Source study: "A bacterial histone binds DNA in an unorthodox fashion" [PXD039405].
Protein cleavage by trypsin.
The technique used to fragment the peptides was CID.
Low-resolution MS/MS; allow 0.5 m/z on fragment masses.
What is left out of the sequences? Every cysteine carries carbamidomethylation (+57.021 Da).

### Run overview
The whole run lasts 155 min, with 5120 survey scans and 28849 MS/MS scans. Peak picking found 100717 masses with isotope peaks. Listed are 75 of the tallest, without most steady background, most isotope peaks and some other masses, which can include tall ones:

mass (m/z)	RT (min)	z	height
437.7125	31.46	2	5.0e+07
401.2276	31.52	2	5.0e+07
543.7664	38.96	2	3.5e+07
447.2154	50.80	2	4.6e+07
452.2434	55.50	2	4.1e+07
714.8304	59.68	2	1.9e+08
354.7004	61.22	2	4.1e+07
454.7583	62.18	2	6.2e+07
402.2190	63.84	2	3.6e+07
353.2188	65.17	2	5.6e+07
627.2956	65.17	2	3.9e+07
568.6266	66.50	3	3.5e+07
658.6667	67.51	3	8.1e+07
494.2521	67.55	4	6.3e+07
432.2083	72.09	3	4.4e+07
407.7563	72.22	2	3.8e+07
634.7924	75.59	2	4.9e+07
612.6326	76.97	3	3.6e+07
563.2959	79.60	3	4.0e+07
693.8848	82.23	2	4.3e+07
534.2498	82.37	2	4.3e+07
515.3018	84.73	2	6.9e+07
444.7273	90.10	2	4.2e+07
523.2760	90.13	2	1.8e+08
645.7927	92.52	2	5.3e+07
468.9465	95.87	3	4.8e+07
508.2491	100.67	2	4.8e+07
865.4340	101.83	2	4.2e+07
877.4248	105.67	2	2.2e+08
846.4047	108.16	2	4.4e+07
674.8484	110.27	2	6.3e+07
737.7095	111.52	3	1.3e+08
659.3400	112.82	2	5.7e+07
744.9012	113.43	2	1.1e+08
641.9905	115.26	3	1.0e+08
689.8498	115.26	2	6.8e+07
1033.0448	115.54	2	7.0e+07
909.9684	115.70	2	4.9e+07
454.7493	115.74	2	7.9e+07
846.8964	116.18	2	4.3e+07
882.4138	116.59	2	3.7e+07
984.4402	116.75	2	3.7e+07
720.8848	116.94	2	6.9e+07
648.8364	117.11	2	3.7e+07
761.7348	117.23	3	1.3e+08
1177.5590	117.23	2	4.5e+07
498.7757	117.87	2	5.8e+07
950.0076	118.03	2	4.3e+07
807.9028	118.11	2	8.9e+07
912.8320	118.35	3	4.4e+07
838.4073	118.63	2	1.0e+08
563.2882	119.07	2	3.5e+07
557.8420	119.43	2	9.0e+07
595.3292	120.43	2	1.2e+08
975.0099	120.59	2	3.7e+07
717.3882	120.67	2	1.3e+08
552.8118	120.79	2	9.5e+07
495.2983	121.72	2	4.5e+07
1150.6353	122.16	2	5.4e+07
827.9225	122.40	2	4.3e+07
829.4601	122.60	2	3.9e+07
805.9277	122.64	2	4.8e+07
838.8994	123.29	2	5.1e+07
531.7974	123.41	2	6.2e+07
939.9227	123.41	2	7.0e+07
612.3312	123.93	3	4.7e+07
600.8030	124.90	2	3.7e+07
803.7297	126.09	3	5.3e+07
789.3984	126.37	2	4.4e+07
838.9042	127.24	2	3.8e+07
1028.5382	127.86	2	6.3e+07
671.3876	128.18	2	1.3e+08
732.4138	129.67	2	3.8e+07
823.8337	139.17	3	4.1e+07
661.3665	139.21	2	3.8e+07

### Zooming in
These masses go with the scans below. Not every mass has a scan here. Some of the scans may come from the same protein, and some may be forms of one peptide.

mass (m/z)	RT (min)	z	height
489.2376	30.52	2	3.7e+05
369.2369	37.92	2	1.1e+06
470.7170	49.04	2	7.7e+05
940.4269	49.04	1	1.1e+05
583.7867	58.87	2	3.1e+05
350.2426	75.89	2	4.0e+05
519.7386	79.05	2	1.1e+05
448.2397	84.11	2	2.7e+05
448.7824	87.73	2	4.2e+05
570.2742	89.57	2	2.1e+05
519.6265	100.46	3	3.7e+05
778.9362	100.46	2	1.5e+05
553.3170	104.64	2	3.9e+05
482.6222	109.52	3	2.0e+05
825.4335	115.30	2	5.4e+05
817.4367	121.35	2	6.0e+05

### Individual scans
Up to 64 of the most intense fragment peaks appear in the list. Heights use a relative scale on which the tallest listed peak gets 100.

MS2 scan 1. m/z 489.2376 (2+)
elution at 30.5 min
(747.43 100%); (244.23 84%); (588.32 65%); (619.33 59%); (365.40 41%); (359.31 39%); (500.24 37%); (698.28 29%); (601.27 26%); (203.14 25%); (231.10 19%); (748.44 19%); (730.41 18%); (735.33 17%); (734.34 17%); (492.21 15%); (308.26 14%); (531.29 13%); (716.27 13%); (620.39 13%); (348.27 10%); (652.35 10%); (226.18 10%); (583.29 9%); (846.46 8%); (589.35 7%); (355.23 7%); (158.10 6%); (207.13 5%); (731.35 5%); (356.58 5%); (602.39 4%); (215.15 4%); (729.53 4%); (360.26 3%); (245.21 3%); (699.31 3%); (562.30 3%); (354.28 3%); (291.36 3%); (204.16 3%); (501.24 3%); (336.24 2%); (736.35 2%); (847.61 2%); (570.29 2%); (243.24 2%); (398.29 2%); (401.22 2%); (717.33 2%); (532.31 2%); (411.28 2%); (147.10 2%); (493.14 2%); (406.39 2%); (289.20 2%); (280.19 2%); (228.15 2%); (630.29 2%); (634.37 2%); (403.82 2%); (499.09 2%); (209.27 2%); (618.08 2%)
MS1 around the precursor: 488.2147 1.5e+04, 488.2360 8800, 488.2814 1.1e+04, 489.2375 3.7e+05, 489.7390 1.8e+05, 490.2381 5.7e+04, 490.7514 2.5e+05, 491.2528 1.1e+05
Interpreted peaks: 747.43 is y8; 619.33 is y7; 365.40 is y8-18^2+; 359.31 is b3; 601.27 is y7-18; 203.14 is a2; 231.10 is b2; 748.44 is y8 M+1; 730.41 is y8-17; 531.29 is b5; 620.39 is y7 M+1; 348.27 is y4; 846.46 is y9; 731.35 is y8-17 M+1; 729.53 is y8-18; 360.26 is b3 M+1; 562.30 is y6; 291.36 is y3; 204.16 is y2; 847.61 is y9 M+1; 532.31 is b5 M+1
Best hit: MVQGDVGSGK
Certainty: very strong, 99%
Next best: none found
From: ATP-dependent DNA helicase RecG (recG, Q6MKR1)

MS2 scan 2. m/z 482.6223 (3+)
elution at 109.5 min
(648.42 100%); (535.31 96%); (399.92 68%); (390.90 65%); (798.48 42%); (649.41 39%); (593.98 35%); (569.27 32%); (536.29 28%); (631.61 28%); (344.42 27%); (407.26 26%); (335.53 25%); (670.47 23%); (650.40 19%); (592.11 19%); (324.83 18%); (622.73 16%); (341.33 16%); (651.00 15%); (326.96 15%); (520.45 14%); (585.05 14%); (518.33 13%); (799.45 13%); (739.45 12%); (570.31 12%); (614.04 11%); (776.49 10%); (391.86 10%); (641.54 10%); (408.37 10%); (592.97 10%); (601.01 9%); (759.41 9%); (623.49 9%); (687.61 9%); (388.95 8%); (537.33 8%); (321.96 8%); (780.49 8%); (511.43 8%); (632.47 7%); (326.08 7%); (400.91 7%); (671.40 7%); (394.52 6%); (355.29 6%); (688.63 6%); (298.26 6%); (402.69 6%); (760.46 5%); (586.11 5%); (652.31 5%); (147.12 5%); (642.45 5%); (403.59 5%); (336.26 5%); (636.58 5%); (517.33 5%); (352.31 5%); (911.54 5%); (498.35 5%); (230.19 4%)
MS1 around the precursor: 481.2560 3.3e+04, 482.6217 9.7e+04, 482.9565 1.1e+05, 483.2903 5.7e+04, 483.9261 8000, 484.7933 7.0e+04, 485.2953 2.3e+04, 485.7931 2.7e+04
Interpreted peaks: 648.42 is y5; 535.31 is y4; 399.92 is b7^2+; 390.90 is b7-18^2+; 798.48 is b7; 649.41 is y5 M+1; 593.98 is b10^2+; 569.27 is b5; 536.29 is y4 M+1; 631.61 is y10^2+; 407.26 is y3; 670.47 is b6; 324.83 is y5^2+; 341.33 is b3; 520.45 is b9^2+; 585.05 is b10-18^2+; 518.33 is y4-17; 799.45 is b7 M+1; 570.31 is b5 M+1; 776.49 is y6; 641.54 is b11-18^2+; 408.37 is y3 M+1; 759.41 is y6-17; 388.95 is y6^2+; 780.49 is b7-18; 511.43 is b9-18^2+; 671.40 is b6 M+1; 760.46 is y6-17 M+1; 147.12 is y1; 517.33 is y4-18; 911.54 is b8
Best hit: ALRLDTQIQFLK
Certainty: very strong, 99%
Next best: none found
From: ATP-dependent DNA helicase RecG (recG, Q6MKR1)

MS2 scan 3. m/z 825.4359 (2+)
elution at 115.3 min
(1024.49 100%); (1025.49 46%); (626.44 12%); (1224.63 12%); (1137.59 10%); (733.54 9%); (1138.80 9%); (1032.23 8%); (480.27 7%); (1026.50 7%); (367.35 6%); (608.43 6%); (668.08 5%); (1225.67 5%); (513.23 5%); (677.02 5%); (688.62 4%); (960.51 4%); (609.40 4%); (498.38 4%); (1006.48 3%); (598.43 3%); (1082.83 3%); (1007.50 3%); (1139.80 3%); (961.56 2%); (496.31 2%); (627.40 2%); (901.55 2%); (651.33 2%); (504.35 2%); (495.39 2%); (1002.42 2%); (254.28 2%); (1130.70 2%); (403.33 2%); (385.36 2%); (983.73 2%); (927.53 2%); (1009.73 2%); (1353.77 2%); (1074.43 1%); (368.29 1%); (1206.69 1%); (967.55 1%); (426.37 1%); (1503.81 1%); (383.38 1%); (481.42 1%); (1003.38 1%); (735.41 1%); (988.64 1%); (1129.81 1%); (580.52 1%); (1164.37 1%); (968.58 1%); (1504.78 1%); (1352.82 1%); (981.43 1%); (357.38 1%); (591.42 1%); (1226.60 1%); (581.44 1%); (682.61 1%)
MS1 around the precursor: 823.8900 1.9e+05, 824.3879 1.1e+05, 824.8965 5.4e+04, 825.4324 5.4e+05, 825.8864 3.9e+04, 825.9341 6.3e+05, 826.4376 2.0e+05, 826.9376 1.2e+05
Interpreted peaks: 1024.49 is y9; 1025.49 is y9 M+1; 626.44 is b6; 1224.63 is y11; 1137.59 is y10; 733.54 is y13^2+; 608.43 is b6-18; 1225.67 is y11 M+1; 513.23 is b5; 677.02 is y12^2+; 1006.48 is y9-18; 598.43 is a6; 496.31 is b5-17; 627.40 is b6 M+1; 651.33 is y6; 504.35 is y5; 495.39 is b5-18; 1503.81 is b14; 1504.78 is b14 M+1
Best hit: ALLQSLPFEM[Oxidation]TGAQK
Certainty: very strong, 99%
Next best: none found
From: ATP-dependent DNA helicase RecG (recG, Q6MKR1)

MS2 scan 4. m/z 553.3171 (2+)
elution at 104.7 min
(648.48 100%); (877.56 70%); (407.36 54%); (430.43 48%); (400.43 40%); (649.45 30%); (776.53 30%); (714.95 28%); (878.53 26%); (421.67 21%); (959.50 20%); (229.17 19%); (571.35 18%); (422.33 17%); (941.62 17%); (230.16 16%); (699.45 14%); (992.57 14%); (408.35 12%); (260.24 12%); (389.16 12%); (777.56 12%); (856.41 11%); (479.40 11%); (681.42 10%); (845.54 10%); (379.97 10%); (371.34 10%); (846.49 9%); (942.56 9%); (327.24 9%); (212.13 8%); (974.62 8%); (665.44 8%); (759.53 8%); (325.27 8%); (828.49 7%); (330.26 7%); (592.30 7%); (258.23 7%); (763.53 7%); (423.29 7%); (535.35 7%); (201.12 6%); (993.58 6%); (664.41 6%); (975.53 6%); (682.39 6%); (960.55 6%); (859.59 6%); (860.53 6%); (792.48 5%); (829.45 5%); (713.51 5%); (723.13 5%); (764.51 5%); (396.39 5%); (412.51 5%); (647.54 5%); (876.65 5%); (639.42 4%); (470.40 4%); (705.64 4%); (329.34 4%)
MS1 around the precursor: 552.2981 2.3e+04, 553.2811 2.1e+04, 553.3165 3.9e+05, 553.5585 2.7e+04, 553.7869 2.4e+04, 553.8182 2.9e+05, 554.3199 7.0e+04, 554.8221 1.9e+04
Compared with scan 2, this peptide measures about 340.23 Da lighter. Recurring here: that scan's y3, y4, y5 and y6. Moved by the same mass: scan 2's b5 to 229.17 (b2 here), b6 to 330.26 (b3 here), b8 to 571.35 (b5 here).
Interpreted peaks: 648.48 is y5; 877.56 is y7; 407.36 is y3; 430.43 is y7-18^2+; 649.45 is y5 M+1; 776.53 is y6; 878.53 is y7 M+1; 959.50 is b8; 229.17 is b2; 571.35 is b5; 941.62 is b8-18; 699.45 is b6; 992.57 is y8; 408.35 is y3 M+1; 260.24 is y2; 777.56 is y6 M+1; 681.42 is b6-18; 846.49 is b7; 212.13 is b2-17; 974.62 is y8-18; 759.53 is y6-17; 828.49 is b7-18; 330.26 is b3; 535.35 is y4; 201.12 is a2; 993.58 is y8 M+1; 960.55 is b8 M+1; 859.59 is y7-18
Best hit: LDTQIQFLK
Certainty: very strong, 99%
Next best: none found
From: ATP-dependent DNA helicase RecG (recG, Q6MKR1)

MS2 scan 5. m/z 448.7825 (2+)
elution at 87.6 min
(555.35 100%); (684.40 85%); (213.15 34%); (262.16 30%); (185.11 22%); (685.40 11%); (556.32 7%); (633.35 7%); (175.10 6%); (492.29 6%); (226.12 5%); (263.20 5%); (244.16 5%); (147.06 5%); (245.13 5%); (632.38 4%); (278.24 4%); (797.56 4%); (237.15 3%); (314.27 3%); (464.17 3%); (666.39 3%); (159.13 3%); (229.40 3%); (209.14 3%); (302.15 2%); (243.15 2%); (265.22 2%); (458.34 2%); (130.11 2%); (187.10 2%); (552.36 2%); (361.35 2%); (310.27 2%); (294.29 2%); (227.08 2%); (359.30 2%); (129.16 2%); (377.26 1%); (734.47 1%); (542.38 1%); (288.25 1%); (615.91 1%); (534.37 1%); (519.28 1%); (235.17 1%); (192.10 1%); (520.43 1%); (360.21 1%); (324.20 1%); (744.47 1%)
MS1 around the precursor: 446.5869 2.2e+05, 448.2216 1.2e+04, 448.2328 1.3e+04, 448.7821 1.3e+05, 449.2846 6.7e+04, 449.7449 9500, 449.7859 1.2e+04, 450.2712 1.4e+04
Interpreted peaks: 555.35 is y5; 684.40 is y6; 213.15 is b2; 185.11 is a2; 685.40 is y6 M+1; 556.32 is y5 M+1; 175.10 is y1; 278.24 is y5^2+; 797.56 is y7; 314.27 is a3; 666.39 is y6-18; 458.34 is y4; 552.36 is b5
Best hit: VLEPLGIR
Certainty: moderate, 70%
Next best: VLEPLGLR, very weak, 30%
Mass alone cannot separate the I and L versions.
From: ATP-dependent DNA helicase RecG (recG, Q6MKR1)

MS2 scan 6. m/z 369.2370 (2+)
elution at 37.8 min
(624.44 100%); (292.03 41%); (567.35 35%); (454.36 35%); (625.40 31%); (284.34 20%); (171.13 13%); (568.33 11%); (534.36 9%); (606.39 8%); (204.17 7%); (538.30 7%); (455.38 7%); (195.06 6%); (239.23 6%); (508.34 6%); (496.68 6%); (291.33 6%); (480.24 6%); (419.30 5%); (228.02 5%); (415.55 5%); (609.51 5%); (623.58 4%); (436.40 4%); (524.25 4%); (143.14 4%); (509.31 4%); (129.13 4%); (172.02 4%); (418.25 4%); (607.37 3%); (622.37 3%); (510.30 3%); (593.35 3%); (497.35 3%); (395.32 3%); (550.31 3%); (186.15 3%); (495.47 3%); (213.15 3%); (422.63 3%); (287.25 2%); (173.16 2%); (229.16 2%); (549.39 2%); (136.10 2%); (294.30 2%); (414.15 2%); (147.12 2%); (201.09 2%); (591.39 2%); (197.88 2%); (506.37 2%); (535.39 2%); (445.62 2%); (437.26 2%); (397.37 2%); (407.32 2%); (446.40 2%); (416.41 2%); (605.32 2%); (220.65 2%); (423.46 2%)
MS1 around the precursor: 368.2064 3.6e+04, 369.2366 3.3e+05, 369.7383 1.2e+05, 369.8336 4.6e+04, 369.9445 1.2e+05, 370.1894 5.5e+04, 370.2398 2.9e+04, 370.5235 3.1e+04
Interpreted peaks: 624.44 is y6; 567.35 is y5; 454.36 is y4; 625.40 is y6 M+1; 284.34 is b3 or y5^2+; 171.13 is b2; 568.33 is y5 M+1; 534.36 is b5; 606.39 is y6-18; 204.17 is y2; 455.38 is y4 M+1; 143.14 is a2; 129.13 is y1-18; 186.15 is y2-18; 591.39 is b6; 535.39 is b5 M+1
Best hit: IGLLHGK
Certainty: very strong, 99%
Next best: none found
From: ATP-dependent DNA helicase RecG (recG, Q6MKR1)

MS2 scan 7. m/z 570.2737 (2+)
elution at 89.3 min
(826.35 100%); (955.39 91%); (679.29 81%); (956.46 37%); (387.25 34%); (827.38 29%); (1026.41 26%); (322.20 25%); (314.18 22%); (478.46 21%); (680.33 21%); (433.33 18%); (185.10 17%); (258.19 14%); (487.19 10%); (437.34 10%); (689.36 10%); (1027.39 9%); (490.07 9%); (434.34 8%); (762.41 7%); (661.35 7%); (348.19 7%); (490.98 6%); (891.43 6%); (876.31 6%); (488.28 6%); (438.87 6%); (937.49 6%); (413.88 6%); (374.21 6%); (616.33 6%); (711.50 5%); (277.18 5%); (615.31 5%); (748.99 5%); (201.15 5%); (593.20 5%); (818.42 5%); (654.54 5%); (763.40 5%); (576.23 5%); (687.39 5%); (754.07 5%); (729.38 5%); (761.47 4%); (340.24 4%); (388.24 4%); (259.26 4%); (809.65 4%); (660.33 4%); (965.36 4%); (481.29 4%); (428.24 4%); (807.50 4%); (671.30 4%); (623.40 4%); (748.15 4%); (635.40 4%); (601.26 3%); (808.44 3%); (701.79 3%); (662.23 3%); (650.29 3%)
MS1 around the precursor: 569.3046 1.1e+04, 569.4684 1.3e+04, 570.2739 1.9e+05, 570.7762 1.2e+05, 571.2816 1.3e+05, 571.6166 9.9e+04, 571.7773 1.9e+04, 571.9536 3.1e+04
Interpreted peaks: 826.35 is y6; 955.39 is y7; 679.29 is y5; 956.46 is y7 M+1; 827.38 is y6 M+1; 1026.41 is y8; 322.20 is y2; 314.18 is b3; 478.46 is y7^2+; 680.33 is y5 M+1; 185.10 is b2; 689.36 is b6; 1027.39 is y8 M+1; 818.42 is b7; 576.23 is b5; 965.36 is b8; 671.30 is b6-18
Best hit: IAEFDLEM[Oxidation]R
Certainty: very strong, 99%
Next best: none found
From: ATP-dependent DNA helicase RecG (recG, Q6MKR1)

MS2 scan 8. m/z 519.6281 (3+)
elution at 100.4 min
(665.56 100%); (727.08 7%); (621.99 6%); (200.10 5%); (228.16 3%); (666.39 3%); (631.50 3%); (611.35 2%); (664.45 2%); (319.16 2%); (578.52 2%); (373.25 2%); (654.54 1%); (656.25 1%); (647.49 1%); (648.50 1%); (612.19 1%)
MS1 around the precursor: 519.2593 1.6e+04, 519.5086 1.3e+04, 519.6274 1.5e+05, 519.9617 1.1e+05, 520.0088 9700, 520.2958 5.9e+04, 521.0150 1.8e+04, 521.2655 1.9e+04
Interpreted peaks: 665.56 is y12^2+; 621.99 is y11^2+; 200.10 is a2; 228.16 is b2
Best hit: NISSLRPDDIVSIK
Certainty: weak, 60%
Next best: none found
From: ATP-dependent DNA helicase RecG (recG, Q6MKR1), if the peptide is right

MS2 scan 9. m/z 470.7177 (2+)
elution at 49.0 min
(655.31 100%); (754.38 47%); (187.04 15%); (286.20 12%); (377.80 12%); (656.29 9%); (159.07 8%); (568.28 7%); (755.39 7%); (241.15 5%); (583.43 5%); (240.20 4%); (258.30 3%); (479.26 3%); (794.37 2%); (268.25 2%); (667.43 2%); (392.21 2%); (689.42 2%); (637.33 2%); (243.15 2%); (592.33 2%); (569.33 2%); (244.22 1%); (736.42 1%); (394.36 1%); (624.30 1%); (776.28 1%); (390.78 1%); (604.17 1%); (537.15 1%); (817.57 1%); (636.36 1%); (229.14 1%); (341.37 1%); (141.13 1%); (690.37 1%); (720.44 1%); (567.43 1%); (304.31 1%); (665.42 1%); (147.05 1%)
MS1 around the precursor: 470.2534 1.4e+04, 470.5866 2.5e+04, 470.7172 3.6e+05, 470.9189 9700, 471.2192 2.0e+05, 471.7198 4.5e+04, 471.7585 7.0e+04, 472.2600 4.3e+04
Interpreted peaks: 655.31 is y5; 754.38 is y6; 187.04 is b2; 286.20 is b3; 377.80 is y6^2+; 656.29 is y5 M+1; 159.07 is a2; 568.28 is y4; 755.39 is y6 M+1; 794.37 is b7; 268.25 is b3-18; 569.33 is y4 M+1
Best hit: DAVSEYEK
Certainty: very strong, 99%
Next best: none found
From: ATP-dependent DNA helicase RecG (recG, Q6MKR1)

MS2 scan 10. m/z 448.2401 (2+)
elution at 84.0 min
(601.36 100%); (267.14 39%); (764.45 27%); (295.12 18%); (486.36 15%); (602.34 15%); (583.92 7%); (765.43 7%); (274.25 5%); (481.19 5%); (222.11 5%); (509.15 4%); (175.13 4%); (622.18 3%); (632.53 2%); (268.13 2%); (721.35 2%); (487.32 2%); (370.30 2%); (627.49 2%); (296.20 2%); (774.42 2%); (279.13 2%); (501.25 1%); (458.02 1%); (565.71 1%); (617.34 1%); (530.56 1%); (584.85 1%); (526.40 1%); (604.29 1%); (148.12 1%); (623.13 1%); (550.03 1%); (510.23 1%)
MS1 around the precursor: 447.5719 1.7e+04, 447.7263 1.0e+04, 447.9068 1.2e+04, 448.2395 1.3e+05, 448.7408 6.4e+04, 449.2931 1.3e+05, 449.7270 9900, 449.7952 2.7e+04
Interpreted peaks: 601.36 is y5; 267.14 is a2; 764.45 is y6; 295.12 is b2; 486.36 is y4; 602.34 is y5 M+1; 765.43 is y6 M+1; 274.25 is y2; 481.19 is a4; 509.15 is b4; 175.13 is y1; 622.18 is b5; 487.32 is y4 M+1; 623.13 is b5 M+1; 510.23 is b4 M+1
Best hit: MYDVLVR
Certainty: very strong, 99%
Next best: none found
From: ATP-dependent DNA helicase RecG (recG, Q6MKR1)

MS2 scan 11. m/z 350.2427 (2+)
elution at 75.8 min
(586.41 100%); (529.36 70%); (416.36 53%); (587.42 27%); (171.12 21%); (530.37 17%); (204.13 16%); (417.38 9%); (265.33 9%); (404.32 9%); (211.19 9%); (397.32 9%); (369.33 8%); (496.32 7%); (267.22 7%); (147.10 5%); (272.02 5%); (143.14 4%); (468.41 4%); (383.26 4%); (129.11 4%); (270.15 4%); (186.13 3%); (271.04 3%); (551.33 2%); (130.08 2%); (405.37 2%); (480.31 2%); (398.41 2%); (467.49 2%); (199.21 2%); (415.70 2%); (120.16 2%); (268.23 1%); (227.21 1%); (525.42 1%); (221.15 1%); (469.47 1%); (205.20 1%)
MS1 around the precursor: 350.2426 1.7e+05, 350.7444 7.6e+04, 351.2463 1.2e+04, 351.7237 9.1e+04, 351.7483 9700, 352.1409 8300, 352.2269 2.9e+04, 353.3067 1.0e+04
Interpreted peaks: 586.41 is y6; 529.36 is y5; 416.36 is y4; 587.42 is y6 M+1; 171.12 is b2; 530.37 is y5 M+1; 204.13 is y2; 417.38 is y4 M+1; 265.33 is y5^2+; 397.32 is b4; 369.33 is a4; 496.32 is b5; 267.22 is b3-17; 147.10 is y1; 143.14 is a2; 468.41 is a5; 129.11 is y1-18; 186.13 is y2-18; 398.41 is b4 M+1
Best hit: LGLLVGK
Certainty: strong, 90%
Next best: none found
From: ATP-dependent DNA helicase RecG (recG, Q6MKR1)

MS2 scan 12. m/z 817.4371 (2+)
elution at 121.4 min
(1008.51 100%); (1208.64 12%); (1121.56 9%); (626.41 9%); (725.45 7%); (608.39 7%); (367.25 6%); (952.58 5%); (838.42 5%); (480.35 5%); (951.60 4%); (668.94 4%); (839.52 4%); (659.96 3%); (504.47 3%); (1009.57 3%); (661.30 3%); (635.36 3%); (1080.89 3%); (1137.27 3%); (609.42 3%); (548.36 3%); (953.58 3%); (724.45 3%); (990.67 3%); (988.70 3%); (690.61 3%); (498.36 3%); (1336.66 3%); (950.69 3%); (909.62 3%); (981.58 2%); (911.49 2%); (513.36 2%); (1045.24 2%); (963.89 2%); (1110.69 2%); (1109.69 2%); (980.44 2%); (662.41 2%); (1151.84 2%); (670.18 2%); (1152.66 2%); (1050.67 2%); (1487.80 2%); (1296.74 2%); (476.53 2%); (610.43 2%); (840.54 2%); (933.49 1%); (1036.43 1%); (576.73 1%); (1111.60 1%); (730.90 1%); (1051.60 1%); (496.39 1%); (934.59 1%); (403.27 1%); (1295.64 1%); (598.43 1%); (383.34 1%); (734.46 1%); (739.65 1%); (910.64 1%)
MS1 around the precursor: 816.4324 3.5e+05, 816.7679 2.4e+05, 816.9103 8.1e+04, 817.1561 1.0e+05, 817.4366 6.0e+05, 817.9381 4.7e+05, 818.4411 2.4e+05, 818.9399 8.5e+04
Compared with scan 3, the neutral mass is about 16.00 Da lighter. Shared peaks include that scan's b5 and b6. Moved by the same mass: that scan's b14 to 1487.80, y6 to 635.36, y9 to 1008.51, y10 to 1121.56, y11 to 1208.64.
Interpreted peaks: 1008.51 is y9; 1208.64 is y11; 1121.56 is y10; 626.41 is b6; 725.45 is y13^2+; 608.39 is b6-18; 668.94 is y12^2+; 1009.57 is y9 M+1; 635.36 is y6; 1336.66 is y12; 981.58 is b9-18; 911.49 is y8; 513.36 is b5; 1487.80 is b14; 403.27 is y4
Best hit: ALLQSLPFEMTGAQK
Certainty: very strong, 99%
Next best: none found
From: ATP-dependent DNA helicase RecG (recG, Q6MKR1)

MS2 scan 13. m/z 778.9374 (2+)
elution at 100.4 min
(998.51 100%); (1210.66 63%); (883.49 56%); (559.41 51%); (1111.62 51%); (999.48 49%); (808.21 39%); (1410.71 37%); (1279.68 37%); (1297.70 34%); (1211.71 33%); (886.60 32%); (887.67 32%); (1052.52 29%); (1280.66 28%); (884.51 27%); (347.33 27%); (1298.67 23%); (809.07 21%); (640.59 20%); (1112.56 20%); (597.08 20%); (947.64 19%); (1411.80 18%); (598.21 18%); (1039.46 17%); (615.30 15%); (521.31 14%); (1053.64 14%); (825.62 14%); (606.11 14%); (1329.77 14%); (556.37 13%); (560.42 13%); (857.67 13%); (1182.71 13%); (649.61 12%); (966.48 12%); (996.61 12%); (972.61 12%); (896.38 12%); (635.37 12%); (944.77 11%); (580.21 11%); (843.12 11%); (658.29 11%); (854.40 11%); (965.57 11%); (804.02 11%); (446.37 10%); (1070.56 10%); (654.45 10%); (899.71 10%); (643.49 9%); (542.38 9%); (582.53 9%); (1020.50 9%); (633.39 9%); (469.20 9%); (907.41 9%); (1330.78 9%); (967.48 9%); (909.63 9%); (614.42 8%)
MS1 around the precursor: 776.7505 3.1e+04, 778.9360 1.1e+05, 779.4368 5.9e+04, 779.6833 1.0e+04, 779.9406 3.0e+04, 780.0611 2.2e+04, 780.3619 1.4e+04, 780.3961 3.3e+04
Interpreted peaks: 998.51 is b9; 1210.66 is b11; 883.49 is b8; 559.41 is y5; 1111.62 is b10; 999.48 is b9 M+1; 1410.71 is b13; 1279.68 is b12-18; 1297.70 is b12; 1211.71 is b11 M+1; 886.60 is y8; 884.51 is b8 M+1; 347.33 is y3; 1298.67 is b12 M+1; 1112.56 is b10 M+1; 1411.80 is b13 M+1; 1329.77 is y12; 560.42 is y5 M+1; 1182.71 is a11; 446.37 is y4; 654.45 is b6-17; 643.49 is a6; 542.38 is y5-17; 1330.78 is y12 M+1
Best hit: NISSLRPDDIVSIK
Certainty: very strong, 99%
Next best: none found
From: ATP-dependent DNA helicase RecG (recG, Q6MKR1)

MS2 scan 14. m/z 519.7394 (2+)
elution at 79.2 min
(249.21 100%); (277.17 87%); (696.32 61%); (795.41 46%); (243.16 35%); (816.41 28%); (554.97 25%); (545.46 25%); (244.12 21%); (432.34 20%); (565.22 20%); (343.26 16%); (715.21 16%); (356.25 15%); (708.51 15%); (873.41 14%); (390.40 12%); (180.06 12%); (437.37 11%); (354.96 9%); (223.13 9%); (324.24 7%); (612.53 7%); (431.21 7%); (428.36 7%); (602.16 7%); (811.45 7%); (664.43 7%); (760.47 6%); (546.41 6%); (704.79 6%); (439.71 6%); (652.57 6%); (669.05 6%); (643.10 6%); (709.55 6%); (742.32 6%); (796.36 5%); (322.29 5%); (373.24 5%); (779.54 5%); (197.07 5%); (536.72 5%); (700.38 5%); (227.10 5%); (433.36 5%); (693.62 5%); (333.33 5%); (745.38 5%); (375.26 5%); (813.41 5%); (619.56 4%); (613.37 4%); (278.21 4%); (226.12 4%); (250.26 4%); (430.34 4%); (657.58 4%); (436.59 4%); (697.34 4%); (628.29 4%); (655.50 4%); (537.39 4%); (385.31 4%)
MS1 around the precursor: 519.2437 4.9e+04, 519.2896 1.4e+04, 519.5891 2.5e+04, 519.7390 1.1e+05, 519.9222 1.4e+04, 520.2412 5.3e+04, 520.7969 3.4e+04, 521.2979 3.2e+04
Interpreted peaks: 696.32 is y5; 795.41 is y6; 244.12 is b2; 432.34 is y3-18; 565.22 is y4; 343.26 is b3; 796.36 is y6 M+1; 322.29 is y2; 700.38 is b6-17; 227.10 is b2-17; 433.36 is y3-18 M+1; 226.12 is b2-18; 697.34 is y5 M+1
Best hit: DQVMDQFR
Certainty: strong, 95%
Next best: none found
From: ATP-dependent DNA helicase RecG (recG, Q6MKR1)

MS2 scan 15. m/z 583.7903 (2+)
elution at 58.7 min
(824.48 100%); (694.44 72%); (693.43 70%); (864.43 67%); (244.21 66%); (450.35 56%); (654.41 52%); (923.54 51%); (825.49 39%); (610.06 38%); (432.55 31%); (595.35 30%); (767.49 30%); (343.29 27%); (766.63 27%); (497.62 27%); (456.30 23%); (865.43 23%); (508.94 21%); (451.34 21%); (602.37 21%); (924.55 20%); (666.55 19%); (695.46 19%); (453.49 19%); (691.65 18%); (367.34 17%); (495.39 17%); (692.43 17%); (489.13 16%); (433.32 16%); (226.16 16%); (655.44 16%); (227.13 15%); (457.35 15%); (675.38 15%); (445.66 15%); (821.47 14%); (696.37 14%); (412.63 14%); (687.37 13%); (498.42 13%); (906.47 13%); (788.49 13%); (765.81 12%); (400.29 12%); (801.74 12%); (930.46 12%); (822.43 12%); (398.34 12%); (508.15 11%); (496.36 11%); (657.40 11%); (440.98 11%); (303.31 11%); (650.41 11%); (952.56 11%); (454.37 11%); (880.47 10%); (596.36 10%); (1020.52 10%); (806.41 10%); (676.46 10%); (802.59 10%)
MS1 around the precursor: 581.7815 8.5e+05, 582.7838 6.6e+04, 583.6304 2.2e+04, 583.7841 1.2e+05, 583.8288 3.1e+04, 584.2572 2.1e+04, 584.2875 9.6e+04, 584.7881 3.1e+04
Relative to scan 14, this peptide measures about 128.10 Da heavier. Shared peaks include scan 14's b2 and b3. Moved by the same mass: scan 14's y2 to 450.35 (y3 here), y4 to 693.43 (y5 here), y5 to 824.48 (y6 here), y6 to 923.54 (y7 here).
Interpreted peaks: 824.48 is y6; 693.43 is y5; 864.43 is b7; 244.21 is b2; 450.35 is y3; 923.54 is y7; 825.49 is y6 M+1; 343.29 is b3; 456.30 is b4-18; 865.43 is b7 M+1; 451.34 is y3 M+1; 924.55 is y7 M+1; 226.16 is b2-18; 675.38 is y5-18; 906.47 is y7-17; 303.31 is y2; 1020.52 is b8; 806.41 is y6-18
Best hit: DQVMDQFRK
Certainty: moderate, 75%
Next best: none found
From: ATP-dependent DNA helicase RecG (recG, Q6MKR1), if the peptide is right

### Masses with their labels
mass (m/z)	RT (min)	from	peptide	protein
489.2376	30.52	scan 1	MVQGDVGSGK	recG
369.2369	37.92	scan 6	IGLLHGK	recG
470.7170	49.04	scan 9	DAVSEYEK	recG
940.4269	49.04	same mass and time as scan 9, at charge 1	DAVSEYEK	recG
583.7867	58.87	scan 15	DQVMDQFRK (uncertain)	recG, if the peptide is right
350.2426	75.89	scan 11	LGLLVGK	recG
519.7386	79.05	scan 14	DQVMDQFR	recG
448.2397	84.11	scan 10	MYDVLVR	recG
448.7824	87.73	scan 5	VLEPLGIR (I or L uncertain)	recG
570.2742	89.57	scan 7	IAEFDLEM[Oxidation]R	recG
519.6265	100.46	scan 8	NISSLRPDDIVSIK (uncertain)	recG, if the peptide is right
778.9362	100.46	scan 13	NISSLRPDDIVSIK	recG
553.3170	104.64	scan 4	LDTQIQFLK	recG
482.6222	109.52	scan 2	ALRLDTQIQFLK	recG
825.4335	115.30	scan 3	ALLQSLPFEM[Oxidation]TGAQK	recG
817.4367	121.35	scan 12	ALLQSLPFEMTGAQK	recG

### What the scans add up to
- Scans 1, 2, 3, 4, 5, 6, 7, 9, 10, 11, 12, 13 and 14: 12 peptides of ATP-dependent DNA helicase RecG (recG, Q6MKR1). These scans cover residues 8-19, 56-69, 87-93, 266-280, 299-308, 346-360, 504-511, 521-527, 534-541 and 623-631 of its 701 residues. Scans 8 and 15 may belong here too.